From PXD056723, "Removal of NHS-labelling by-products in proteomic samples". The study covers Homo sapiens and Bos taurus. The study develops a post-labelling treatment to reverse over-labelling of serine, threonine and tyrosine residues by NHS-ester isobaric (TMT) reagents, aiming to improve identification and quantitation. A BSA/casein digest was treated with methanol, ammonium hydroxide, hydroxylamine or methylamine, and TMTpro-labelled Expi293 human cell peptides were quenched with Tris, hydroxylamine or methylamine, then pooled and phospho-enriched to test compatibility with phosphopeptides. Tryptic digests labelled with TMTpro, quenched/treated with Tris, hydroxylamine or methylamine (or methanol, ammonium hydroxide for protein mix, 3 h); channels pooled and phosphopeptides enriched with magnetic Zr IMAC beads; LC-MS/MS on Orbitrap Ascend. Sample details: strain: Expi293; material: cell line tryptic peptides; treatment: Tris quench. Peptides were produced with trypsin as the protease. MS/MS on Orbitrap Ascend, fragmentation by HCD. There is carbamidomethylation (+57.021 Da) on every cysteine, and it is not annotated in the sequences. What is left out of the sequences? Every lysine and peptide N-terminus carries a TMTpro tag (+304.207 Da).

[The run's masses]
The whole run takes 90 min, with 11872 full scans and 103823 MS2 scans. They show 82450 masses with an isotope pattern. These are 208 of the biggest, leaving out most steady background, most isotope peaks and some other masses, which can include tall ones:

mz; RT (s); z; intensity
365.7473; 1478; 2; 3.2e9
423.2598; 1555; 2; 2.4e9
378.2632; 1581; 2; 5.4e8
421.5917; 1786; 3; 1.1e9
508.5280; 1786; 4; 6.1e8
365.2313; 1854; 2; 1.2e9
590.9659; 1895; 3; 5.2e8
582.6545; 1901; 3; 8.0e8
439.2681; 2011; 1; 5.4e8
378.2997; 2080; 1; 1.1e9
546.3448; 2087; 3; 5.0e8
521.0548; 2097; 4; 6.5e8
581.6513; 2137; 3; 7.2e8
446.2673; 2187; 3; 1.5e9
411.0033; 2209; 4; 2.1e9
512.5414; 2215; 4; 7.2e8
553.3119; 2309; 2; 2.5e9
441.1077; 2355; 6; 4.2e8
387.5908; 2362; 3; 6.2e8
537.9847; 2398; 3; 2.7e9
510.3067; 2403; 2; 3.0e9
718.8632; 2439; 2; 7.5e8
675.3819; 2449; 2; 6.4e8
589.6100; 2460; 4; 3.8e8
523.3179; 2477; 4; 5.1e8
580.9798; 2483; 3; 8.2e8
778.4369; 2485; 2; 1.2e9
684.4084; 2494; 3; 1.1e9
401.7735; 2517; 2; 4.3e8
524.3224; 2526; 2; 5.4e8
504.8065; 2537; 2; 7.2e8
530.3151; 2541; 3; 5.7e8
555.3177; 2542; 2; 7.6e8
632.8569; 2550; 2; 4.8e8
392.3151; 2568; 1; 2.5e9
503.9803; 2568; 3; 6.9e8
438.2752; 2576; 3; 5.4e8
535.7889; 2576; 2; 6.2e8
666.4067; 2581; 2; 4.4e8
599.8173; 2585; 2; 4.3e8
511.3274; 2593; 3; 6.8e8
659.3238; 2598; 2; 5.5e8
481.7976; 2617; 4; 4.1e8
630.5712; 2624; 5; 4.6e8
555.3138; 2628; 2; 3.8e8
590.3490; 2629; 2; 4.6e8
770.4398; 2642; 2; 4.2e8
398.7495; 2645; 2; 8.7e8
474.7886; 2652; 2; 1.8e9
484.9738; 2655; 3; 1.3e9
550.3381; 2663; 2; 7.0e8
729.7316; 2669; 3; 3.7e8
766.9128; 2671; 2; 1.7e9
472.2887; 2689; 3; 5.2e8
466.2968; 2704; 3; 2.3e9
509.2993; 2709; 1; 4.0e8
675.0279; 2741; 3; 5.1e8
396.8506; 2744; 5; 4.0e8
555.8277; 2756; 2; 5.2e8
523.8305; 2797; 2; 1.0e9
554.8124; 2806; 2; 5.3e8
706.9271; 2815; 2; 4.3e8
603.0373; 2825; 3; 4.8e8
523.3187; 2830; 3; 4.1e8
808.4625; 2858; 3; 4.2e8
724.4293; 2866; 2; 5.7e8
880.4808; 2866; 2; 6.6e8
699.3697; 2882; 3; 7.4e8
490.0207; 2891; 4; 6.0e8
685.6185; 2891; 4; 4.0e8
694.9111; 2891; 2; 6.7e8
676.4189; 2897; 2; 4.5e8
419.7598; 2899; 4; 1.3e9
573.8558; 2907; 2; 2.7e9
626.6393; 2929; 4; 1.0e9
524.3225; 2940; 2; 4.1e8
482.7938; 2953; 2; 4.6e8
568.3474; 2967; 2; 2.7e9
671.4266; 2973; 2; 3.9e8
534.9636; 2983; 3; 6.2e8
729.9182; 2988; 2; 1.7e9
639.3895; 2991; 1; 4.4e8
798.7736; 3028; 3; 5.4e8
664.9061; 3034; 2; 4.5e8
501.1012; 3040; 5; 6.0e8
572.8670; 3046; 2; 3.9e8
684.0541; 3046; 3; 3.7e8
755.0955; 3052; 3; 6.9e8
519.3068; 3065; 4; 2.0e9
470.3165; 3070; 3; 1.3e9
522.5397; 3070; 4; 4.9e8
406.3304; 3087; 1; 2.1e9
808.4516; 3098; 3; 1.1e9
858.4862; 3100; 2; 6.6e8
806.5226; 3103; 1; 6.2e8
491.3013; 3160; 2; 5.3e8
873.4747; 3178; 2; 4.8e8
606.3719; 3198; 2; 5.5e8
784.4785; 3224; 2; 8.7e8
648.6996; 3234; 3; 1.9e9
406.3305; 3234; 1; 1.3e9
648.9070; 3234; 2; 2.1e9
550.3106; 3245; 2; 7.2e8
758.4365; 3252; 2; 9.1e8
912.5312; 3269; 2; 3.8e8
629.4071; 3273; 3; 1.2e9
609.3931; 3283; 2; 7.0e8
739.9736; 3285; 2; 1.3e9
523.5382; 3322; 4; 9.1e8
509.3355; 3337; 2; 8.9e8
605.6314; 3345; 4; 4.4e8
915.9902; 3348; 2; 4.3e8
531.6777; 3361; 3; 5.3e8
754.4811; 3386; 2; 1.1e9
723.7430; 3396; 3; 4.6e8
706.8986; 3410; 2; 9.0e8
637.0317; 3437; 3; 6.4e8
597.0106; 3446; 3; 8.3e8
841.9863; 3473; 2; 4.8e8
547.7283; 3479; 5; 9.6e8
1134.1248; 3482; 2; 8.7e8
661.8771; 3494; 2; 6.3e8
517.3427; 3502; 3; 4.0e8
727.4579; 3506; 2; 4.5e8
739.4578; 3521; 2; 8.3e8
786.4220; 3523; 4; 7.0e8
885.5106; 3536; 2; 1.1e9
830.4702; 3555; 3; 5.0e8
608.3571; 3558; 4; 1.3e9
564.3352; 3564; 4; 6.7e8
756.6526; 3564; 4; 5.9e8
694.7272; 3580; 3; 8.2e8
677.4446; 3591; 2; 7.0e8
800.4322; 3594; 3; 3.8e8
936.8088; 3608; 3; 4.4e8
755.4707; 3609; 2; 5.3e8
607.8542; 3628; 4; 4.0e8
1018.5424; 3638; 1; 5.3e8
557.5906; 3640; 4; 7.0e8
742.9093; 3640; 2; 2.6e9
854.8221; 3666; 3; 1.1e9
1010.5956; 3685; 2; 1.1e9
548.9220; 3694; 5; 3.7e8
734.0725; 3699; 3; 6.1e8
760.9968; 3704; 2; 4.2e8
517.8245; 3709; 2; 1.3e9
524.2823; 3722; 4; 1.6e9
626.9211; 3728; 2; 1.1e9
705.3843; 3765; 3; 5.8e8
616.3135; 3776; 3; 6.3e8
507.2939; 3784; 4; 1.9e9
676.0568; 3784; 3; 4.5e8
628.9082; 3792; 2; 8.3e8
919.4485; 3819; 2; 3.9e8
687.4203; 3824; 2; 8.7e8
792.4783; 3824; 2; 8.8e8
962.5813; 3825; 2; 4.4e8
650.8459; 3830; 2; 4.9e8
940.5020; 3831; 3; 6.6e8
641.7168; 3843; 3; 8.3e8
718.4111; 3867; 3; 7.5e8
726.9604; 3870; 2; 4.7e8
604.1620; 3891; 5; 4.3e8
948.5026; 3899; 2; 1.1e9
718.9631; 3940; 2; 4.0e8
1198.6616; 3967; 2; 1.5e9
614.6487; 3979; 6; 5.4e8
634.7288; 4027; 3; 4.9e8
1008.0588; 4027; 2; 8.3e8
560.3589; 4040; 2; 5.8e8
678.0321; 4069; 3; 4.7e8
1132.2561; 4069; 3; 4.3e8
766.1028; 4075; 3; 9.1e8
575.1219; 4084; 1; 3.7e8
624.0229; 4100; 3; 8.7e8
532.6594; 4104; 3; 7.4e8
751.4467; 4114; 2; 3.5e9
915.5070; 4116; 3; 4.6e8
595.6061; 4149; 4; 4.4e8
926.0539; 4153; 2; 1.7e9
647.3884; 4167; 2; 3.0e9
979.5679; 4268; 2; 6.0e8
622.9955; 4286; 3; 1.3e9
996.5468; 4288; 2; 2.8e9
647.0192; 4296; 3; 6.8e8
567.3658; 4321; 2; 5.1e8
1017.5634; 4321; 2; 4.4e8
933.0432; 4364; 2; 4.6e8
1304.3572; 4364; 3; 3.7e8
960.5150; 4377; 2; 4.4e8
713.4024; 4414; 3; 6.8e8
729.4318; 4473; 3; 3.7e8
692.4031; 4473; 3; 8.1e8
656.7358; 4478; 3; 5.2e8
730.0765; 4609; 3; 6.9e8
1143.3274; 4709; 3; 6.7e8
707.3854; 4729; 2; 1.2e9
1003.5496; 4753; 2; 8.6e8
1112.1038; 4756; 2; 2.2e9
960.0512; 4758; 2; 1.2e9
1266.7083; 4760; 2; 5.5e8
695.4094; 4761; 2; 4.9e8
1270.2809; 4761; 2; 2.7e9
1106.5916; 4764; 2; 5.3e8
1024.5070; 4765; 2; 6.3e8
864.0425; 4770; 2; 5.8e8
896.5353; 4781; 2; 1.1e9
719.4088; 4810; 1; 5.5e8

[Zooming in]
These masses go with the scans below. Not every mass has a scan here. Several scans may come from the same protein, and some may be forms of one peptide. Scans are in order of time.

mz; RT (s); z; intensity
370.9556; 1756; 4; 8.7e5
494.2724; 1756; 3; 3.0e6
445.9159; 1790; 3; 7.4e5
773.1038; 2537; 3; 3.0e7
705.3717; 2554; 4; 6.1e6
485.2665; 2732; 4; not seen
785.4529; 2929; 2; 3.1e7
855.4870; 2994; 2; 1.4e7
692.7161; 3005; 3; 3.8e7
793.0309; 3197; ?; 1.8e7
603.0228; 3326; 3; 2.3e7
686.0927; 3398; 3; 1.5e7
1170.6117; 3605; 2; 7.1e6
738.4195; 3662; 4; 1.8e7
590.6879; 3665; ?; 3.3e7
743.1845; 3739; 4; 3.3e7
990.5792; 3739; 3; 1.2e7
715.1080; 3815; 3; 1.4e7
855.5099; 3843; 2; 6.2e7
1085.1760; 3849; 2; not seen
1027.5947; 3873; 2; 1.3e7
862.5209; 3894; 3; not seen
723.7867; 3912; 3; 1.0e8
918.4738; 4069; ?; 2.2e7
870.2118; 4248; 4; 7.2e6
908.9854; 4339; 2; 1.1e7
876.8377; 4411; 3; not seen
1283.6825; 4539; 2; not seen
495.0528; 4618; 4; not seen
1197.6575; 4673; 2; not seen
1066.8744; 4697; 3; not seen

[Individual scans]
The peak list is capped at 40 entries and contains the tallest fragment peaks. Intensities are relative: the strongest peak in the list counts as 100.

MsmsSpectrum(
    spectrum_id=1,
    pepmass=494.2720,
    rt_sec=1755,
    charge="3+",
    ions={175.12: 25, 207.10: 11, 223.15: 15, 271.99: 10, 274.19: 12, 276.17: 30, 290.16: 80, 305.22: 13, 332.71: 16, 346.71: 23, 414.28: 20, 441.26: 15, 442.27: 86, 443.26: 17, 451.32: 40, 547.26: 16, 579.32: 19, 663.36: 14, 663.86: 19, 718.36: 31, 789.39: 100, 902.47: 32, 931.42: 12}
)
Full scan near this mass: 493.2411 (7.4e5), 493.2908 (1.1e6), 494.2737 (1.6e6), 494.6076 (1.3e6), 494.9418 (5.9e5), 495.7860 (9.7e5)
Match: HHIANANLMR 0.99
From: Deoxyhypusine synthase (DHPS, P49366)
Fragment ions: [(175.12, "y1"), (290.16, "b2++"), (346.71, "b3++"), (414.28, "a1"), (442.27, "b1"), (579.32, "b2"), (718.36, "y6"), (789.39, "y7"), (902.47, "y8")]

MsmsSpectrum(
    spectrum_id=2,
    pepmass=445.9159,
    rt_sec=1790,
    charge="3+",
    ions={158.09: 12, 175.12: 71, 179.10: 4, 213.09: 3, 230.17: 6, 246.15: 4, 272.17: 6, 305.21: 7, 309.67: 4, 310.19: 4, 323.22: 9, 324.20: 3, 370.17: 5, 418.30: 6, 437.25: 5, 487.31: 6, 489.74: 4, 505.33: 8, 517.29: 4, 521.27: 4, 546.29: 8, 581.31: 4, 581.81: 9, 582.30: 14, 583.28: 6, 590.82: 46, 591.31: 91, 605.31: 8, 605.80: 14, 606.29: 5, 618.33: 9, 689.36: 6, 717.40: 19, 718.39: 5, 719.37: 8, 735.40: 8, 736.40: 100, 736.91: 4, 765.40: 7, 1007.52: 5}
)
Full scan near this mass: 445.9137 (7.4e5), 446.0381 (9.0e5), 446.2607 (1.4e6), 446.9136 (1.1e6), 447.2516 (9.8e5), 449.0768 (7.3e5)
Match: RGEAPFAQR 0.98
From: Cytochrome c oxidase assembly factor 3 homolog, mitochondrial (COA3, Q9Y2R0)
Fragment ions: [(158.09, "y1-NH3"), (175.12, "y1"), (179.10, "y3-NH3++"), (305.21, "cleaved tag"), (309.67, "y5++"), (324.20, "b3++"), (517.29, "b7++"), (521.27, "y4"), (581.31, "b8++"), (618.33, "y5"), (689.36, "y6")]

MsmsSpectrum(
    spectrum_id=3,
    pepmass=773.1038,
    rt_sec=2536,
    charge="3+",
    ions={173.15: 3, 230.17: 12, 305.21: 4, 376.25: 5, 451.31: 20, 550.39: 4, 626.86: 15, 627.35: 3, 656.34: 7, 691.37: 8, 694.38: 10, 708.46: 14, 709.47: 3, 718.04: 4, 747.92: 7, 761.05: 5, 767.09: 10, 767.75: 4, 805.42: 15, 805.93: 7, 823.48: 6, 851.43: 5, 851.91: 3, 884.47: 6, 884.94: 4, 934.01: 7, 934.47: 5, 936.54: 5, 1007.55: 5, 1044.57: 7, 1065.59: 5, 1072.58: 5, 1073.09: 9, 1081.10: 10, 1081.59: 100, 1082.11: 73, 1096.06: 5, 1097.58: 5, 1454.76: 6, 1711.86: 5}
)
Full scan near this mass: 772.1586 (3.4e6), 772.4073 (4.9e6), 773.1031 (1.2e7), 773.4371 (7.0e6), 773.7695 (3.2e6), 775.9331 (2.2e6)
Match: AGNASKDEIDSAVK 0.99
From: Tryptophan--tRNA ligase, cytoplasmic (WARS1, P23381)
Fragment ions: [(305.21, "cleaved tag"), (376.25, "b1"), (451.31, "y1"), (550.39, "y2"), (626.86, "b7++"), (691.37, "b8++"), (708.46, "y4"), (747.92, "b9++"), (767.09, "prec-H2O+++"), (805.42, "b10++"), (823.48, "y5"), (884.47, "b12++"), (934.01, "b13++"), (1065.59, "y7")]

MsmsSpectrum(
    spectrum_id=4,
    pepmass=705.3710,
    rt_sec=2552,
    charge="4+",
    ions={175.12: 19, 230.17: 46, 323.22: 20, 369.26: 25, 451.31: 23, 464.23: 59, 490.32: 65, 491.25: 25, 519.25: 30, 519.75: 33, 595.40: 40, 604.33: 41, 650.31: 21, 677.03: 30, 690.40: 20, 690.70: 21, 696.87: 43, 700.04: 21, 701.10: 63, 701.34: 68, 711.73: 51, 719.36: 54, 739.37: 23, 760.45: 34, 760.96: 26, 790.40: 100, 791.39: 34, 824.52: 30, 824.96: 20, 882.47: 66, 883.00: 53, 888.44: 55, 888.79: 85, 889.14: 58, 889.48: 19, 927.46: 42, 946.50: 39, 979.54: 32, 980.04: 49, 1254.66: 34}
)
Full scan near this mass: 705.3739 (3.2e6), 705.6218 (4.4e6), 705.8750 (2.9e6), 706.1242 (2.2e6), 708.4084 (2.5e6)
Match: KLEPLSQDEDQHADLTQSR 0.99
From: Deoxyhypusine synthase (DHPS, P49366)
Fragment ions: [(175.12, "y1"), (369.26, "b1++"), (464.23, "y8++"), (490.32, "b3++"), (491.25, "y4"), (519.25, "y9-H2O++"), (519.75, "y9-NH3++"), (595.40, "b5++"), (604.33, "y5"), (650.31, "y11++"), (677.03, "b12+++"), (701.34, "y6-H2O"), (719.36, "y6"), (760.45, "b8++"), (790.40, "y7"), (824.96, "b9++"), (882.47, "b10++"), (927.46, "y8"), (946.50, "b11++")]

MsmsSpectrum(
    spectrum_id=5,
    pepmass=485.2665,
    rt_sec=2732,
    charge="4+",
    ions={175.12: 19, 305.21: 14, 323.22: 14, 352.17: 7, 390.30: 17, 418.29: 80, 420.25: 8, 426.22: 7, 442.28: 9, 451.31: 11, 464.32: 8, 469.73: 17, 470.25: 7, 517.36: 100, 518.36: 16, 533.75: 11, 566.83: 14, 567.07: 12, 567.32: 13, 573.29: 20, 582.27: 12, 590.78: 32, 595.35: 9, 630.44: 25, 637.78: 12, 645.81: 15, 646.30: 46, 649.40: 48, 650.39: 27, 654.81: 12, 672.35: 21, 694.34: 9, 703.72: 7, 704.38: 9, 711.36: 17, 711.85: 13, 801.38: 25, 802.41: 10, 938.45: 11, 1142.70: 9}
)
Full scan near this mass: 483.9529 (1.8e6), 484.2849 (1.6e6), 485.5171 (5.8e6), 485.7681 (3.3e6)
Match: IVLQNGAHEVFNHR 0.99
From: Quinone oxidoreductase (CRYZ, Q08257)
Fragment ions: [(175.12, "y1"), (390.30, "a1"), (418.29, "b1"), (426.22, "y3"), (469.73, "y7++"), (517.36, "b2"), (533.75, "y9++"), (573.29, "y4"), (582.27, "y10-NH3++"), (590.78, "y10++"), (630.44, "b3"), (645.81, "y11-H2O++"), (646.30, "y11-NH3++"), (654.81, "y11++"), (672.35, "y5"), (711.36, "y12++"), (801.38, "y6"), (938.45, "y7")]

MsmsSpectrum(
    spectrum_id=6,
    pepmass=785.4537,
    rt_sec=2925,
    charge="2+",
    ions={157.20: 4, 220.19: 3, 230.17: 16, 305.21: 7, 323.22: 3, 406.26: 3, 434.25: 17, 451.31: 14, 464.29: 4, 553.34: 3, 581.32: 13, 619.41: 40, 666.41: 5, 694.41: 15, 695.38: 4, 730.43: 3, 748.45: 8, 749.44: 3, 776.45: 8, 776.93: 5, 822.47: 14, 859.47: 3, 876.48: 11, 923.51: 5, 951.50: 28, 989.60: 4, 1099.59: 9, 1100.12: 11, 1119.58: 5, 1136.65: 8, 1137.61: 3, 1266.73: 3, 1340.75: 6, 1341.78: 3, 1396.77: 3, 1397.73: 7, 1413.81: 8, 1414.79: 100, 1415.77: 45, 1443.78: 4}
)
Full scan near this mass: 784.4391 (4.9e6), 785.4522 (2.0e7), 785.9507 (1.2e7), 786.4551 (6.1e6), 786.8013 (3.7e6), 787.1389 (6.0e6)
Match: EFIQEPAK 0.99
From: Protein arginine N-methyltransferase 5 (PRMT5, O14744)
Fragment ions: [(305.21, "cleaved tag"), (406.26, "a1"), (434.25, "b1"), (451.31, "y1"), (553.34, "a2"), (581.32, "b2"), (619.41, "y3"), (666.41, "a3"), (694.41, "b3"), (730.43, "y4-H2O"), (748.45, "y4"), (776.45, "prec-H2O++"), (776.93, "prec-NH3++"), (822.47, "b4"), (859.47, "y5-NH3"), (923.51, "a5"), (951.50, "b5"), (989.60, "y6"), (1119.58, "b7"), (1136.65, "y7")]

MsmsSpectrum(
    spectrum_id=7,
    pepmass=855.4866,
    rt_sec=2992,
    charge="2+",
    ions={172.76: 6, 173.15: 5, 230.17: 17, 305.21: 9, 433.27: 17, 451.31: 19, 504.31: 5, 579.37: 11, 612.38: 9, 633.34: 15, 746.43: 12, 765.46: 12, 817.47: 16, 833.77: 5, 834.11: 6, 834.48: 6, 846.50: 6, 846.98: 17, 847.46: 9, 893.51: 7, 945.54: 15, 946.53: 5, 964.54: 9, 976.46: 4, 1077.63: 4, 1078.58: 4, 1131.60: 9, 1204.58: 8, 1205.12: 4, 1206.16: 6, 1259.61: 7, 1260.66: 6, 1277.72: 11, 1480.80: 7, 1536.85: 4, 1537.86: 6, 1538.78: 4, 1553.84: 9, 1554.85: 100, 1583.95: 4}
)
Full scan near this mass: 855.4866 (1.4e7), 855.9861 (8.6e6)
Match: QAELAQWQK 0.99
From: Cytochrome c oxidase assembly factor 3 homolog, mitochondrial (COA3, Q9Y2R0)
Fragment ions: [(305.21, "cleaved tag"), (433.27, "b1"), (451.31, "y1"), (504.31, "b2"), (633.34, "b3"), (746.43, "b4"), (765.46, "y3"), (817.47, "b5"), (846.50, "prec-H2O++"), (846.98, "prec-NH3++"), (893.51, "y4"), (945.54, "b6"), (964.54, "y5"), (1077.63, "y6"), (1131.60, "b7"), (1277.72, "y8")]

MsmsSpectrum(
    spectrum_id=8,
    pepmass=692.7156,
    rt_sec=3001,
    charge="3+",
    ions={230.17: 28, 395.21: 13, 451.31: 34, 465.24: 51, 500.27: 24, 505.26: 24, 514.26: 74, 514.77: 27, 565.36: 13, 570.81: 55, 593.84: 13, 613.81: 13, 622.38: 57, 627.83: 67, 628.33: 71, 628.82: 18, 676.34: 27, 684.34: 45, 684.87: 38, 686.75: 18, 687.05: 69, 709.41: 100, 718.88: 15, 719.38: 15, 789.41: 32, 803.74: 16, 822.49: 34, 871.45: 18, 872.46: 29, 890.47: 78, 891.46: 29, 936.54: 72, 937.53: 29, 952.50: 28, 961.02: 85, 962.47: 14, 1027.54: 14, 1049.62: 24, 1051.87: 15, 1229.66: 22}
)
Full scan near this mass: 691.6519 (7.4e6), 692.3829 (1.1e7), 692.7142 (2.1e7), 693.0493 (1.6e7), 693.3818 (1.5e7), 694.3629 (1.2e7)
Match: CPNLTHLNLSGNK 0.99
From: Acidic leucine-rich nuclear phosphoprotein 32 family member A (ANP32A, P39687)
Fragment ions: [(451.31, "y1"), (465.24, "b1"), (505.26, "b6-H2O++"), (514.26, "b6++"), (565.36, "y2"), (570.81, "b7++"), (593.84, "y8++"), (622.38, "y3"), (627.83, "b8++"), (628.33, "b8++ isotope"), (676.34, "b3"), (687.05, "prec-NH3+++"), (709.41, "y4"), (718.88, "b10-H2O++"), (719.38, "b10-NH3++"), (789.41, "b4"), (822.49, "y5"), (872.46, "b5-H2O"), (890.47, "b5"), (936.54, "y6"), (1027.54, "b6"), (1049.62, "y7")]

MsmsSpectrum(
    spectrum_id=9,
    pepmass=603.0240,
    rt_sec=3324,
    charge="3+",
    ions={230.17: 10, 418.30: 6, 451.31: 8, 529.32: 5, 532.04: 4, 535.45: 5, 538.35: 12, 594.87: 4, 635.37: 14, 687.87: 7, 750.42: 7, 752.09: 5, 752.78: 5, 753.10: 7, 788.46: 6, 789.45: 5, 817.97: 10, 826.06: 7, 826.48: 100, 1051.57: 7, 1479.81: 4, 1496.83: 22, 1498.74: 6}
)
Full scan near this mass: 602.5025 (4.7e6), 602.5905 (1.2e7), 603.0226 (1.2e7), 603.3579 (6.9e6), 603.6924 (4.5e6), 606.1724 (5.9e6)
Match: LSPWIRPDSK 0.99
From: Protein arginine N-methyltransferase 5 (PRMT5, O14744)
Fragment ions: [(418.30, "b1"), (451.31, "y1"), (529.32, "b6++"), (538.35, "y2"), (635.37, "b8++"), (750.42, "y4"), (788.46, "b4")]

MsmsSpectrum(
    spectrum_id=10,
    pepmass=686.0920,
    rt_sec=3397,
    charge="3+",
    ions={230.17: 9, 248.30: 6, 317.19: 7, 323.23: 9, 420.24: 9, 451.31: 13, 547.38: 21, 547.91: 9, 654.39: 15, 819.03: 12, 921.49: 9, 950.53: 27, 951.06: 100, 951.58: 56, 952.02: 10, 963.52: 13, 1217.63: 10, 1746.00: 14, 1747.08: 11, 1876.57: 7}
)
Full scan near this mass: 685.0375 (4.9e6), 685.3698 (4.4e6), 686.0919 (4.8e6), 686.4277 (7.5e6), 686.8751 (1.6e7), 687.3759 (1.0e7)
Match: DLSTIEPLKK 0.30; else DISTLEPLKK 0.15
From: Acidic leucine-rich nuclear phosphoprotein 32 family member A (ANP32A, P39687) (or a close relative), if the peptide is right
Fragment ions for the leading candidate: [(420.24, "b1"), (547.38, "y4++"), (819.03, "y9++"), (963.52, "b6")]

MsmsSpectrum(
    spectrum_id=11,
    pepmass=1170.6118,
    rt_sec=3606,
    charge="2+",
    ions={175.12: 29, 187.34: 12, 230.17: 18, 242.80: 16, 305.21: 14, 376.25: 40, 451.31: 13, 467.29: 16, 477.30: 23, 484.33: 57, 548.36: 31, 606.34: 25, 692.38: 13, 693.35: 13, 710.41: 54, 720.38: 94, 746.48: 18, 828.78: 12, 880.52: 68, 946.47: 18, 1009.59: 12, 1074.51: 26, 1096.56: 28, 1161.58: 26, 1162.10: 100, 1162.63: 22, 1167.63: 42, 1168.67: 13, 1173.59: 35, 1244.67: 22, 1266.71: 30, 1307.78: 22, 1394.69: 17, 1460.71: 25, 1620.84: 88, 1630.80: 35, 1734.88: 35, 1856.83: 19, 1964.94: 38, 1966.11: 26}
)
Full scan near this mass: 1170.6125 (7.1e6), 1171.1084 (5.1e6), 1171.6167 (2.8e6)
Match: ATENPEQVASEGLPEPVLR 0.99
From: Large ribosomal subunit protein uL4m (MRPL4, Q9BYD3)
Fragment ions: [(175.12, "y1"), (376.25, "b1"), (467.29, "y4-NH3"), (477.30, "b2"), (484.33, "y4"), (606.34, "b3"), (710.41, "y6"), (720.38, "b4"), (880.52, "y8"), (946.47, "b6"), (1074.51, "b7"), (1162.10, "prec-NH3++"), (1167.63, "y11"), (1173.59, "b8"), (1266.71, "y12"), (1460.71, "b11"), (1620.84, "y15"), (1630.80, "b13"), (1734.88, "y16")]

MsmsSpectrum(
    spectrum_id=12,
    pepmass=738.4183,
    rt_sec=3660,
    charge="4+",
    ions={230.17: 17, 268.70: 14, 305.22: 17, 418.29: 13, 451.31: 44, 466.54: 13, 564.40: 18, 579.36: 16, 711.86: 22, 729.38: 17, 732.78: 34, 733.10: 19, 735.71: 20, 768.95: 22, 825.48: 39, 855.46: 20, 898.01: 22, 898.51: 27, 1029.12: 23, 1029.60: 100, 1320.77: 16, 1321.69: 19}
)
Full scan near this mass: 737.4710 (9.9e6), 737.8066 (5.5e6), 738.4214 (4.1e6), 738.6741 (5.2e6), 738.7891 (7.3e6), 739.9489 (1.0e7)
Match: unidentified

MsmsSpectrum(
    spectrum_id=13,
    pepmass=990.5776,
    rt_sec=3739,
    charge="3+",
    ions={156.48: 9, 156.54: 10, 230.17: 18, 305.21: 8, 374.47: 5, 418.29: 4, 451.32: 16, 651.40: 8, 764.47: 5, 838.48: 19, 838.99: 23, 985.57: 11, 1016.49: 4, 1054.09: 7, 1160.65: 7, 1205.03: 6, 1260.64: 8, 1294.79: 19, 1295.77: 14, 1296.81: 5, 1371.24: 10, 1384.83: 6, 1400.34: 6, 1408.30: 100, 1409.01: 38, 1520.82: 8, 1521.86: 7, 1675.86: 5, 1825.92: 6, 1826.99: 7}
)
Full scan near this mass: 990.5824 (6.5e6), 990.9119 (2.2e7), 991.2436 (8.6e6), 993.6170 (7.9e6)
Match: KLELSDNRVSGGLEVLAEK 0.90
From: Acidic leucine-rich nuclear phosphoprotein 32 family member A (ANP32A, P39687)
Fragment ions: [(305.21, "cleaved tag"), (451.32, "y1"), (651.40, "y3"), (764.47, "y4"), (838.48, "y13++"), (838.99, "y13++ isotope"), (1054.09, "b14++")]

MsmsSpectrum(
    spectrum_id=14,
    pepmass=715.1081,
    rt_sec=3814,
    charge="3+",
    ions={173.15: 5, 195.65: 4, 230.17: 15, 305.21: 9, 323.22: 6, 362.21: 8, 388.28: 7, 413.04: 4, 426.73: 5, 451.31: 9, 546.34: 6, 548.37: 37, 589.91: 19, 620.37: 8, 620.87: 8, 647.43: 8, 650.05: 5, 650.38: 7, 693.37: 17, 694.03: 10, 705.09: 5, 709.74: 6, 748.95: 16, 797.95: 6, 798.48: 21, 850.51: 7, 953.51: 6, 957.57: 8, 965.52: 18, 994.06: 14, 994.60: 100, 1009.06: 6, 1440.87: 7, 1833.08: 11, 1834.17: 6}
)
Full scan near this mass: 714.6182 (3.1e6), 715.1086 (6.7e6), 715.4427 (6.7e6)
Match: GIVFEDVKVPK 0.90
From: Medium-chain specific acyl-CoA dehydrogenase, mitochondrial (ACADM, P11310)
Fragment ions: [(305.21, "cleaved tag"), (548.37, "y2"), (589.91, "y5++"), (647.43, "y6++"), (748.95, "b8++"), (798.48, "b9++"), (965.52, "b6")]

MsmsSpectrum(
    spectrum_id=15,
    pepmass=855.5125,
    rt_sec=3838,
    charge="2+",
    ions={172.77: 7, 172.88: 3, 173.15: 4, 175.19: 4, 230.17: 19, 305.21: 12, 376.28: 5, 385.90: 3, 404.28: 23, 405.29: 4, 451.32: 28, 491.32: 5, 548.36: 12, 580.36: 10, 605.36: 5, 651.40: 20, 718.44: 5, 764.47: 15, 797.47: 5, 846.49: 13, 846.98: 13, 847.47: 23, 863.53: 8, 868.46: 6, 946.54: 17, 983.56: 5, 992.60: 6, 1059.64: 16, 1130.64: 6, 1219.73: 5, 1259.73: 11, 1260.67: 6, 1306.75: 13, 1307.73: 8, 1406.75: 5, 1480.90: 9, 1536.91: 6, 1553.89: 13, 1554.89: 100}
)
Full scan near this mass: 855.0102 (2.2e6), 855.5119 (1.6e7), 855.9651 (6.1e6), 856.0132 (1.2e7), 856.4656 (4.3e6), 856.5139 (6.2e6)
Compared with scan 13, this peptide measures about 1259.70 Da lighter. The peaks in common include that scan's y1, y3 and y4.
Match: VSGGLEVLAEK 0.99
From: Acidic leucine-rich nuclear phosphoprotein 32 family member A (ANP32A, P39687) (or a close relative)
Fragment ions: [(305.21, "cleaved tag"), (376.28, "a1"), (404.28, "b1"), (451.32, "y1"), (491.32, "b2"), (580.36, "y2"), (605.36, "b4"), (651.40, "y3"), (718.44, "b5"), (764.47, "y4"), (847.47, "b6"), (946.54, "b7"), (992.60, "y6"), (1059.64, "b8"), (1219.73, "y9"), (1259.73, "b10"), (1306.75, "y10")]

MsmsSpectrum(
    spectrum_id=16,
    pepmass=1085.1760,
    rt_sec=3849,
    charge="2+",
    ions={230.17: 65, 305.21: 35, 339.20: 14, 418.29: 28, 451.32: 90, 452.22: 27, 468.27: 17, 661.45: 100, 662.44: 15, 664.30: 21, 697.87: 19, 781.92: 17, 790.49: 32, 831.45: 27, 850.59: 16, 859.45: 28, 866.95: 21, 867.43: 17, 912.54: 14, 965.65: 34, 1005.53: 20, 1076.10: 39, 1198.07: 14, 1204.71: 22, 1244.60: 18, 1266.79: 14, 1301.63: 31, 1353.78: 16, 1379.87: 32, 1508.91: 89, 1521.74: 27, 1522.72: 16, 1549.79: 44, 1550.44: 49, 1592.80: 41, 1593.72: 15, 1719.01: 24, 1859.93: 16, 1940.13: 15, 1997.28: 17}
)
Match: IKDLSTIEPLK 0.70; else LKDISTLEPLK 0.30
From: Acidic leucine-rich nuclear phosphoprotein 32 family member A (ANP32A, P39687) (or a close relative)
Fragment ions for the leading candidate: [(305.21, "cleaved tag"), (418.29, "b1"), (451.32, "y1"), (661.45, "y3"), (790.49, "y4"), (850.59, "b2"), (1266.79, "b6"), (1379.87, "b7"), (1508.91, "b8"), (1719.01, "b10")]

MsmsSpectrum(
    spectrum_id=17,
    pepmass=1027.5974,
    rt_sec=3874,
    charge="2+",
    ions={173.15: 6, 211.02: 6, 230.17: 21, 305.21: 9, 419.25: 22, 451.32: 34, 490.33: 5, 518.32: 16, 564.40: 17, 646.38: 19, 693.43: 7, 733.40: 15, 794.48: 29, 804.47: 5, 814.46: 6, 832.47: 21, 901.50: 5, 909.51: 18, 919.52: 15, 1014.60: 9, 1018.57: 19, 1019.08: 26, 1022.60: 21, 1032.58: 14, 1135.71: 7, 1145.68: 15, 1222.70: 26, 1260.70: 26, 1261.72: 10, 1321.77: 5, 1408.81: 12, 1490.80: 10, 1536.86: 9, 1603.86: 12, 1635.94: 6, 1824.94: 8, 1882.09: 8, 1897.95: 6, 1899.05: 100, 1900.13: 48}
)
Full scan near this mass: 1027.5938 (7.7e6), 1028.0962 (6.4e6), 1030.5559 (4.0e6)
Match: NVQSVSIIDTELK 0.99
From: Pachytene checkpoint protein 2 homolog (TRIP13, Q15645)
Fragment ions: [(305.21, "cleaved tag"), (419.25, "b1"), (451.32, "y1"), (490.33, "a2"), (518.32, "b2"), (564.40, "y2"), (646.38, "b3"), (693.43, "y3"), (733.40, "b4"), (794.48, "y4"), (814.46, "b5-H2O"), (832.47, "b5"), (901.50, "b6-H2O"), (909.51, "y5"), (919.52, "b6"), (1014.60, "b7-H2O"), (1018.57, "prec-H2O++"), (1019.08, "prec-NH3++"), (1022.60, "y6"), (1032.58, "b7"), (1145.68, "b8"), (1222.70, "y8"), (1260.70, "b9"), (1321.77, "y9"), (1408.81, "y10"), (1490.80, "b11"), (1536.86, "y11"), (1603.86, "b12"), (1635.94, "y12")]

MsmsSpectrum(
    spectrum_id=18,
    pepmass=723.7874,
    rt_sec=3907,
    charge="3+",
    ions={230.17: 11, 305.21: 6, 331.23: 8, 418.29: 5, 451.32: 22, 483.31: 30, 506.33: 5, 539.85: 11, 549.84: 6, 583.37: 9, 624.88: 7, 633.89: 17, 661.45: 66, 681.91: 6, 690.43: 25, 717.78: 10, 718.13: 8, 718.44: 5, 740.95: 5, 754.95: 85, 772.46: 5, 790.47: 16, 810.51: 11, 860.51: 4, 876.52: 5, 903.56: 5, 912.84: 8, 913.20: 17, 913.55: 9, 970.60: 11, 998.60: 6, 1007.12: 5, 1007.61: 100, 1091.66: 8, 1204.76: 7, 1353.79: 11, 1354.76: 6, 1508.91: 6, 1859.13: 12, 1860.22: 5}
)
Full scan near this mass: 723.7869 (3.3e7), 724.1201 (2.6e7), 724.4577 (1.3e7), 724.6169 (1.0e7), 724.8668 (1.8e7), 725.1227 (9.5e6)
Match: IKDLSTIEPLK 0.70; else LKDISTLEPLK 0.30
From: Acidic leucine-rich nuclear phosphoprotein 32 family member A (ANP32A, P39687) (or a close relative)
Fragment ions for the leading candidate: [(331.23, "y3++"), (418.29, "b1"), (451.32, "y1"), (483.31, "b3++"), (539.85, "b4++"), (583.37, "b5++"), (624.88, "b6-H2O++"), (633.89, "b6++"), (661.45, "y3"), (681.91, "b7-NH3++"), (690.43, "b7++"), (717.78, "prec-H2O+++"), (754.95, "b8++"), (876.52, "y10++"), (1091.66, "y7"), (1508.91, "b8")]

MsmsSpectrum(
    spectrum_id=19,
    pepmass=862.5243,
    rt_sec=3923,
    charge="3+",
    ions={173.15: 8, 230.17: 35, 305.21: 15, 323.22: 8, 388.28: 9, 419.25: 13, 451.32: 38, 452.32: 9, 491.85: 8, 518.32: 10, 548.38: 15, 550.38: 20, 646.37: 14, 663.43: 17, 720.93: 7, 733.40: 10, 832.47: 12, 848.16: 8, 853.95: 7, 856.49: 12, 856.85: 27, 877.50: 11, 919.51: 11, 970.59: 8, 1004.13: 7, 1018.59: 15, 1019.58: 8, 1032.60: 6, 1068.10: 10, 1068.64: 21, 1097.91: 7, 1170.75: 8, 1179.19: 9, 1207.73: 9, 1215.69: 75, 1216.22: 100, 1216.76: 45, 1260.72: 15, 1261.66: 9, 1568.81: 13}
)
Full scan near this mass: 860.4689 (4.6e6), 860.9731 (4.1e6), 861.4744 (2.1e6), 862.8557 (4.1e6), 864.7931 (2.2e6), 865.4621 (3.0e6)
Relative to scan 17, the neutral mass is about 531.37 Da heavier. Recurring here: that scan's b2, b3, b4, b5, b6, b7, b9 and y1.
Match: NVQSVSIIDTELKVK 0.99
From: Pachytene checkpoint protein 2 homolog (TRIP13, Q15645)
Fragment ions: [(305.21, "cleaved tag"), (419.25, "b1"), (451.32, "y1"), (491.85, "y3++"), (518.32, "b2"), (548.38, "y4++"), (550.38, "y2"), (646.37, "b3"), (663.43, "y6++"), (720.93, "y7++"), (733.40, "b4"), (832.47, "b5"), (856.85, "prec-NH3+++"), (919.51, "b6"), (970.59, "y12++"), (1018.59, "b13++"), (1032.60, "b7"), (1068.10, "b14++"), (1260.72, "b9")]

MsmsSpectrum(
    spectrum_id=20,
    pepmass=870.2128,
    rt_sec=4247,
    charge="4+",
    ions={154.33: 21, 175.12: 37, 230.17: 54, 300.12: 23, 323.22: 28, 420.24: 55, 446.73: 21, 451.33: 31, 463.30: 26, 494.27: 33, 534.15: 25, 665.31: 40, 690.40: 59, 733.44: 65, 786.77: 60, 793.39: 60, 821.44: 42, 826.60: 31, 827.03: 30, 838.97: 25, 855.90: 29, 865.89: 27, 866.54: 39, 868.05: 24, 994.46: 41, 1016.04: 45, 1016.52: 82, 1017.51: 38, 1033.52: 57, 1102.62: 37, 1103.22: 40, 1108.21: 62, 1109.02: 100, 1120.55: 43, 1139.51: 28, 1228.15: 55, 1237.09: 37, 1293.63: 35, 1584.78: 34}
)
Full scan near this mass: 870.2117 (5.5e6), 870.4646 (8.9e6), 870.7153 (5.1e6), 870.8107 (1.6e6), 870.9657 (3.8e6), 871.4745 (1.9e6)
Match: DMNQVLDAYENKKPFYLYTGR 0.90
From: Tryptophan--tRNA ligase, cytoplasmic (WARS1, P23381)
Fragment ions: [(175.12, "y1"), (420.24, "b1"), (665.31, "b3"), (786.77, "y14+++"), (793.39, "b4"), (821.44, "b13+++"), (1016.52, "y8"), (1120.55, "b7"), (1228.15, "y15-H2O++")]

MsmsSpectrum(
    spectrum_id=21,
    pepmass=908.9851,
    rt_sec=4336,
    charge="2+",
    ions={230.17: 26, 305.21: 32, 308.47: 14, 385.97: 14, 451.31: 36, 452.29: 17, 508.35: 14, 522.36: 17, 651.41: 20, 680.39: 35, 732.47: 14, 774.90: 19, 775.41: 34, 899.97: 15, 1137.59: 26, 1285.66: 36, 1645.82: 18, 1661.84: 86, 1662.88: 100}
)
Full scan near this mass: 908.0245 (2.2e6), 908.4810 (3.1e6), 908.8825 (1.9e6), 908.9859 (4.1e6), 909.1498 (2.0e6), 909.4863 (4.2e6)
Match: FLDELEDEAK 0.75
From: Cytochrome c oxidase assembly factor 3 homolog, mitochondrial (COA3, Q9Y2R0), if the peptide is right
Fragment ions: [(305.21, "cleaved tag"), (451.31, "y1"), (522.36, "y2"), (651.41, "y3"), (680.39, "b3"), (1137.59, "y7")]

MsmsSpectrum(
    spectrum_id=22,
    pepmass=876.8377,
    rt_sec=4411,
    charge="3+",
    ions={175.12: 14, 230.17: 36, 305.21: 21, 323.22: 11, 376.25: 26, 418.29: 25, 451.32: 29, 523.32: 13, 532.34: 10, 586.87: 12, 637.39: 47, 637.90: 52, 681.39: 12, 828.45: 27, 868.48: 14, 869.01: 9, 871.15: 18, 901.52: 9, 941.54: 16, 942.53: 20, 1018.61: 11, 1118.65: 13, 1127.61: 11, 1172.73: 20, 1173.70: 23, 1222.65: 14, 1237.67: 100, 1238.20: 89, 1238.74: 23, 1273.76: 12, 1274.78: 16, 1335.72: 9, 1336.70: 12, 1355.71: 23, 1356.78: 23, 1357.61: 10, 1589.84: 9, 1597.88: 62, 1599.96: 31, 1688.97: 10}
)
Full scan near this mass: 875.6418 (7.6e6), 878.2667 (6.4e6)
Match: AFTGFIVEADTPGIQIGRK 0.90
From: Medium-chain specific acyl-CoA dehydrogenase, mitochondrial (ACADM, P11310)
Fragment ions: [(305.21, "cleaved tag"), (376.25, "b1"), (451.32, "y1"), (523.32, "b2"), (586.87, "y8++"), (637.39, "y9++"), (637.90, "y9++ isotope"), (681.39, "b4"), (828.45, "b5"), (871.15, "prec-NH3+++"), (941.54, "b6"), (1172.73, "y8"), (1355.71, "b10")]

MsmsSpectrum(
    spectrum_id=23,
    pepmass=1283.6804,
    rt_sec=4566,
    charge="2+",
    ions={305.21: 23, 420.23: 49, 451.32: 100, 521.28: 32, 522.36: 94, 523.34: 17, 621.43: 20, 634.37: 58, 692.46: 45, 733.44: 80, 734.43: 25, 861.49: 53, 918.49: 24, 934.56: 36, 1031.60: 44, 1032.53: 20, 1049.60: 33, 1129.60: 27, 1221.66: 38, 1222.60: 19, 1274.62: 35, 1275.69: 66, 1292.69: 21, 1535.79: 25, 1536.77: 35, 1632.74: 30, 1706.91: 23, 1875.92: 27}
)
Match: DTLVQGLNEAGDDLEAVAK 0.99
From: eIF5-mimic protein 1 (BZW2, Q9Y6E2)
Fragment ions: [(305.21, "cleaved tag"), (420.23, "b1"), (451.32, "y1"), (521.28, "b2"), (522.36, "y2"), (621.43, "y3"), (634.37, "b3"), (692.46, "y4"), (733.44, "b4"), (861.49, "b5"), (1031.60, "b7"), (1049.60, "y7"), (1221.66, "y9"), (1275.69, "y10-NH3"), (1292.69, "y10"), (1535.79, "y12")]

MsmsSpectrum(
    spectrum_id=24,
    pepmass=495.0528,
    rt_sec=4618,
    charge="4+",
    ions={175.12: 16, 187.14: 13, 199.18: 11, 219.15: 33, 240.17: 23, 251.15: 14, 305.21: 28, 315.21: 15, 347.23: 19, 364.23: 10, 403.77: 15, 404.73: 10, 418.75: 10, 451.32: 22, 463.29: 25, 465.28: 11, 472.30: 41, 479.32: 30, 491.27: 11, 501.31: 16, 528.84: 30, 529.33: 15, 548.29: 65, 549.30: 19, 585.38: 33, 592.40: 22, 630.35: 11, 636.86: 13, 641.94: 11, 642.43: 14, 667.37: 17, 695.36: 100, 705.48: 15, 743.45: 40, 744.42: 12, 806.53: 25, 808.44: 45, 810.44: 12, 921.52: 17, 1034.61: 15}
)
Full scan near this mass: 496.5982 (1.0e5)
Match: none found

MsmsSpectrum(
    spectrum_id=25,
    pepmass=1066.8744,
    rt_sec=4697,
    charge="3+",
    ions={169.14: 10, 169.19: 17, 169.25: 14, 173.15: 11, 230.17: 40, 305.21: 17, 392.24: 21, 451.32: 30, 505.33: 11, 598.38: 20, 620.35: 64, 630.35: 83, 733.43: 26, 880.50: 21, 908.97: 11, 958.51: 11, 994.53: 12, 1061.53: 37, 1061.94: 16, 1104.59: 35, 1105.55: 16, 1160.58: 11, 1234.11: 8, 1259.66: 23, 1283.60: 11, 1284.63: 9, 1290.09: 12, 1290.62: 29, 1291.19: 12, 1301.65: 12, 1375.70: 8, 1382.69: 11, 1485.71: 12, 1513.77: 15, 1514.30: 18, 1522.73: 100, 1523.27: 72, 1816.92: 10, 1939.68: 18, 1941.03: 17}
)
Match: SLDLFNCEVTNLNDYRENVFK 0.99
From: Acidic leucine-rich nuclear phosphoprotein 32 family member A (ANP32A, P39687)
Fragment ions: [(305.21, "cleaved tag"), (392.24, "b1"), (451.32, "y1"), (505.33, "b2"), (598.38, "y2"), (620.35, "b3"), (630.35, "y7++"), (733.43, "b4"), (880.50, "b5"), (908.97, "y12++"), (958.51, "y13++"), (994.53, "b6"), (1283.60, "b8"), (1382.69, "b9"), (1816.92, "y12")]

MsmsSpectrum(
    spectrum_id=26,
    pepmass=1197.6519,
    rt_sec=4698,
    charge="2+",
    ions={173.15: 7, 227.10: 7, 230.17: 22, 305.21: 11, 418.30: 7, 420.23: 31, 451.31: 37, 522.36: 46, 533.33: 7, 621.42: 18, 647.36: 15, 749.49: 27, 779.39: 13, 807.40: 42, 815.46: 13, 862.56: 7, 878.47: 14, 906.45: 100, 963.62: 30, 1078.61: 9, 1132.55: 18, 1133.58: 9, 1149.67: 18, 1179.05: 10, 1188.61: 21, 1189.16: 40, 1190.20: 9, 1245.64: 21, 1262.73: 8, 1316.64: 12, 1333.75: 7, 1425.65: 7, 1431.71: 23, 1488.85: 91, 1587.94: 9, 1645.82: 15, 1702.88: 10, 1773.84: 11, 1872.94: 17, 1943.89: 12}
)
Match: DLNCVPEIADTLGAVAK 0.99
From: Protein arginine N-methyltransferase 5 (PRMT5, O14744)
Fragment ions: [(227.10, "int. PE"), (305.21, "cleaved tag"), (420.23, "b1"), (451.31, "y1"), (522.36, "y2"), (533.33, "b2"), (621.42, "y3"), (647.36, "b3"), (749.49, "y5"), (807.40, "b4"), (862.56, "y6"), (878.47, "a5"), (906.45, "b5"), (963.62, "y7"), (1132.55, "b7"), (1149.67, "y9"), (1189.16, "prec-NH3++"), (1245.64, "b8"), (1262.73, "y10"), (1431.71, "b10"), (1488.85, "y12"), (1587.94, "y13"), (1645.82, "b12"), (1702.88, "b13"), (1872.94, "b15")]

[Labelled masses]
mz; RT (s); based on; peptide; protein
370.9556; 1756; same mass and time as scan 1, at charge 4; HHIANANLMR; DHPS
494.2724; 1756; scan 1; HHIANANLMR; DHPS
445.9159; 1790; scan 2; RGEAPFAQR; COA3
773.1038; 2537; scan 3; AGNASKDEIDSAVK; WARS1
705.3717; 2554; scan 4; KLEPLSQDEDQHADLTQSR; DHPS
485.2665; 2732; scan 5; IVLQNGAHEVFNHR; CRYZ
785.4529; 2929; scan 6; EFIQEPAK; PRMT5
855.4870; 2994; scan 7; QAELAQWQK; COA3
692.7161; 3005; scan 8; CPNLTHLNLSGNK; ANP32A
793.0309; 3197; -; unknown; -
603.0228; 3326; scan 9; LSPWIRPDSK; PRMT5
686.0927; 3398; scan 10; DLSTIEPLKK (only a guess); ANP32A (or a close relative), if the peptide is right
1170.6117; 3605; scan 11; ATENPEQVASEGLPEPVLR; MRPL4
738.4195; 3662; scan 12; unknown; -
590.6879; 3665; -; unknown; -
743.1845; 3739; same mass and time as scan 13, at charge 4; KLELSDNRVSGGLEVLAEK; ANP32A
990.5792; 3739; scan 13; KLELSDNRVSGGLEVLAEK; ANP32A
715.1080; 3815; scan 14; GIVFEDVKVPK; ACADM
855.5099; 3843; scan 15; VSGGLEVLAEK; ANP32A (or a close relative)
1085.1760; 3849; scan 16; IKDLSTIEPLK (I or L uncertain); ANP32A (or a close relative)
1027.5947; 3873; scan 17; NVQSVSIIDTELK; TRIP13
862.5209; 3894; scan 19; NVQSVSIIDTELKVK; TRIP13
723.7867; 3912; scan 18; IKDLSTIEPLK (I or L uncertain); ANP32A (or a close relative)
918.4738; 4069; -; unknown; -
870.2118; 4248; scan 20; DMNQVLDAYENKKPFYLYTGR; WARS1
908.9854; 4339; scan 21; FLDELEDEAK (uncertain); COA3, if the peptide is right
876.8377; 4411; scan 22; AFTGFIVEADTPGIQIGRK; ACADM
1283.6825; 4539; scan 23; DTLVQGLNEAGDDLEAVAK; BZW2
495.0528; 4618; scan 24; unknown; -
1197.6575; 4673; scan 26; DLNCVPEIADTLGAVAK; PRMT5
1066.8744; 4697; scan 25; SLDLFNCEVTNLNDYRENVFK; ANP32A

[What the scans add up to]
- Scans 1 and 4: 2 peptides of Deoxyhypusine synthase (DHPS, P49366). These scans cover residues 73-91 and 288-297 of its 369 residues.
- Scans 2 and 7: 2 peptides of Cytochrome c oxidase assembly factor 3 homolog, mitochondrial (COA3, Q9Y2R0). These scans cover residues 14-22 and 40-48 of its 106 residues. Scan 21 may belong here too.
- Scans 3 and 20: 2 peptides of Tryptophan--tRNA ligase, cytoplasmic (WARS1, P23381). These scans cover residues 28-41 and 142-162 of its 471 residues.
- Scans 6, 9 and 26: 3 peptides of Protein arginine N-methyltransferase 5 (PRMT5, O14744). These scans cover residues 19-35, 53-60 and 86-95 of its 637 residues.
- Scans 8, 13, 15, 16, 18 and 25: 5 peptides of Acidic leucine-rich nuclear phosphoprotein 32 family member A (ANP32A, P39687). These scans cover residues 68-110 and 117-137 of its 249 residues. 2 of the peptides could also come from a close relative. Scan 10 may belong here too.
- Scans 14 and 22: 2 peptides of Medium-chain specific acyl-CoA dehydrogenase, mitochondrial (ACADM, P11310). These scans cover residues 218-236 and 249-259 of its 421 residues.
- Scans 17 and 19: 2 peptides of Pachytene checkpoint protein 2 homolog (TRIP13, Q15645). These scans cover residues 69-83 of its 432 residues.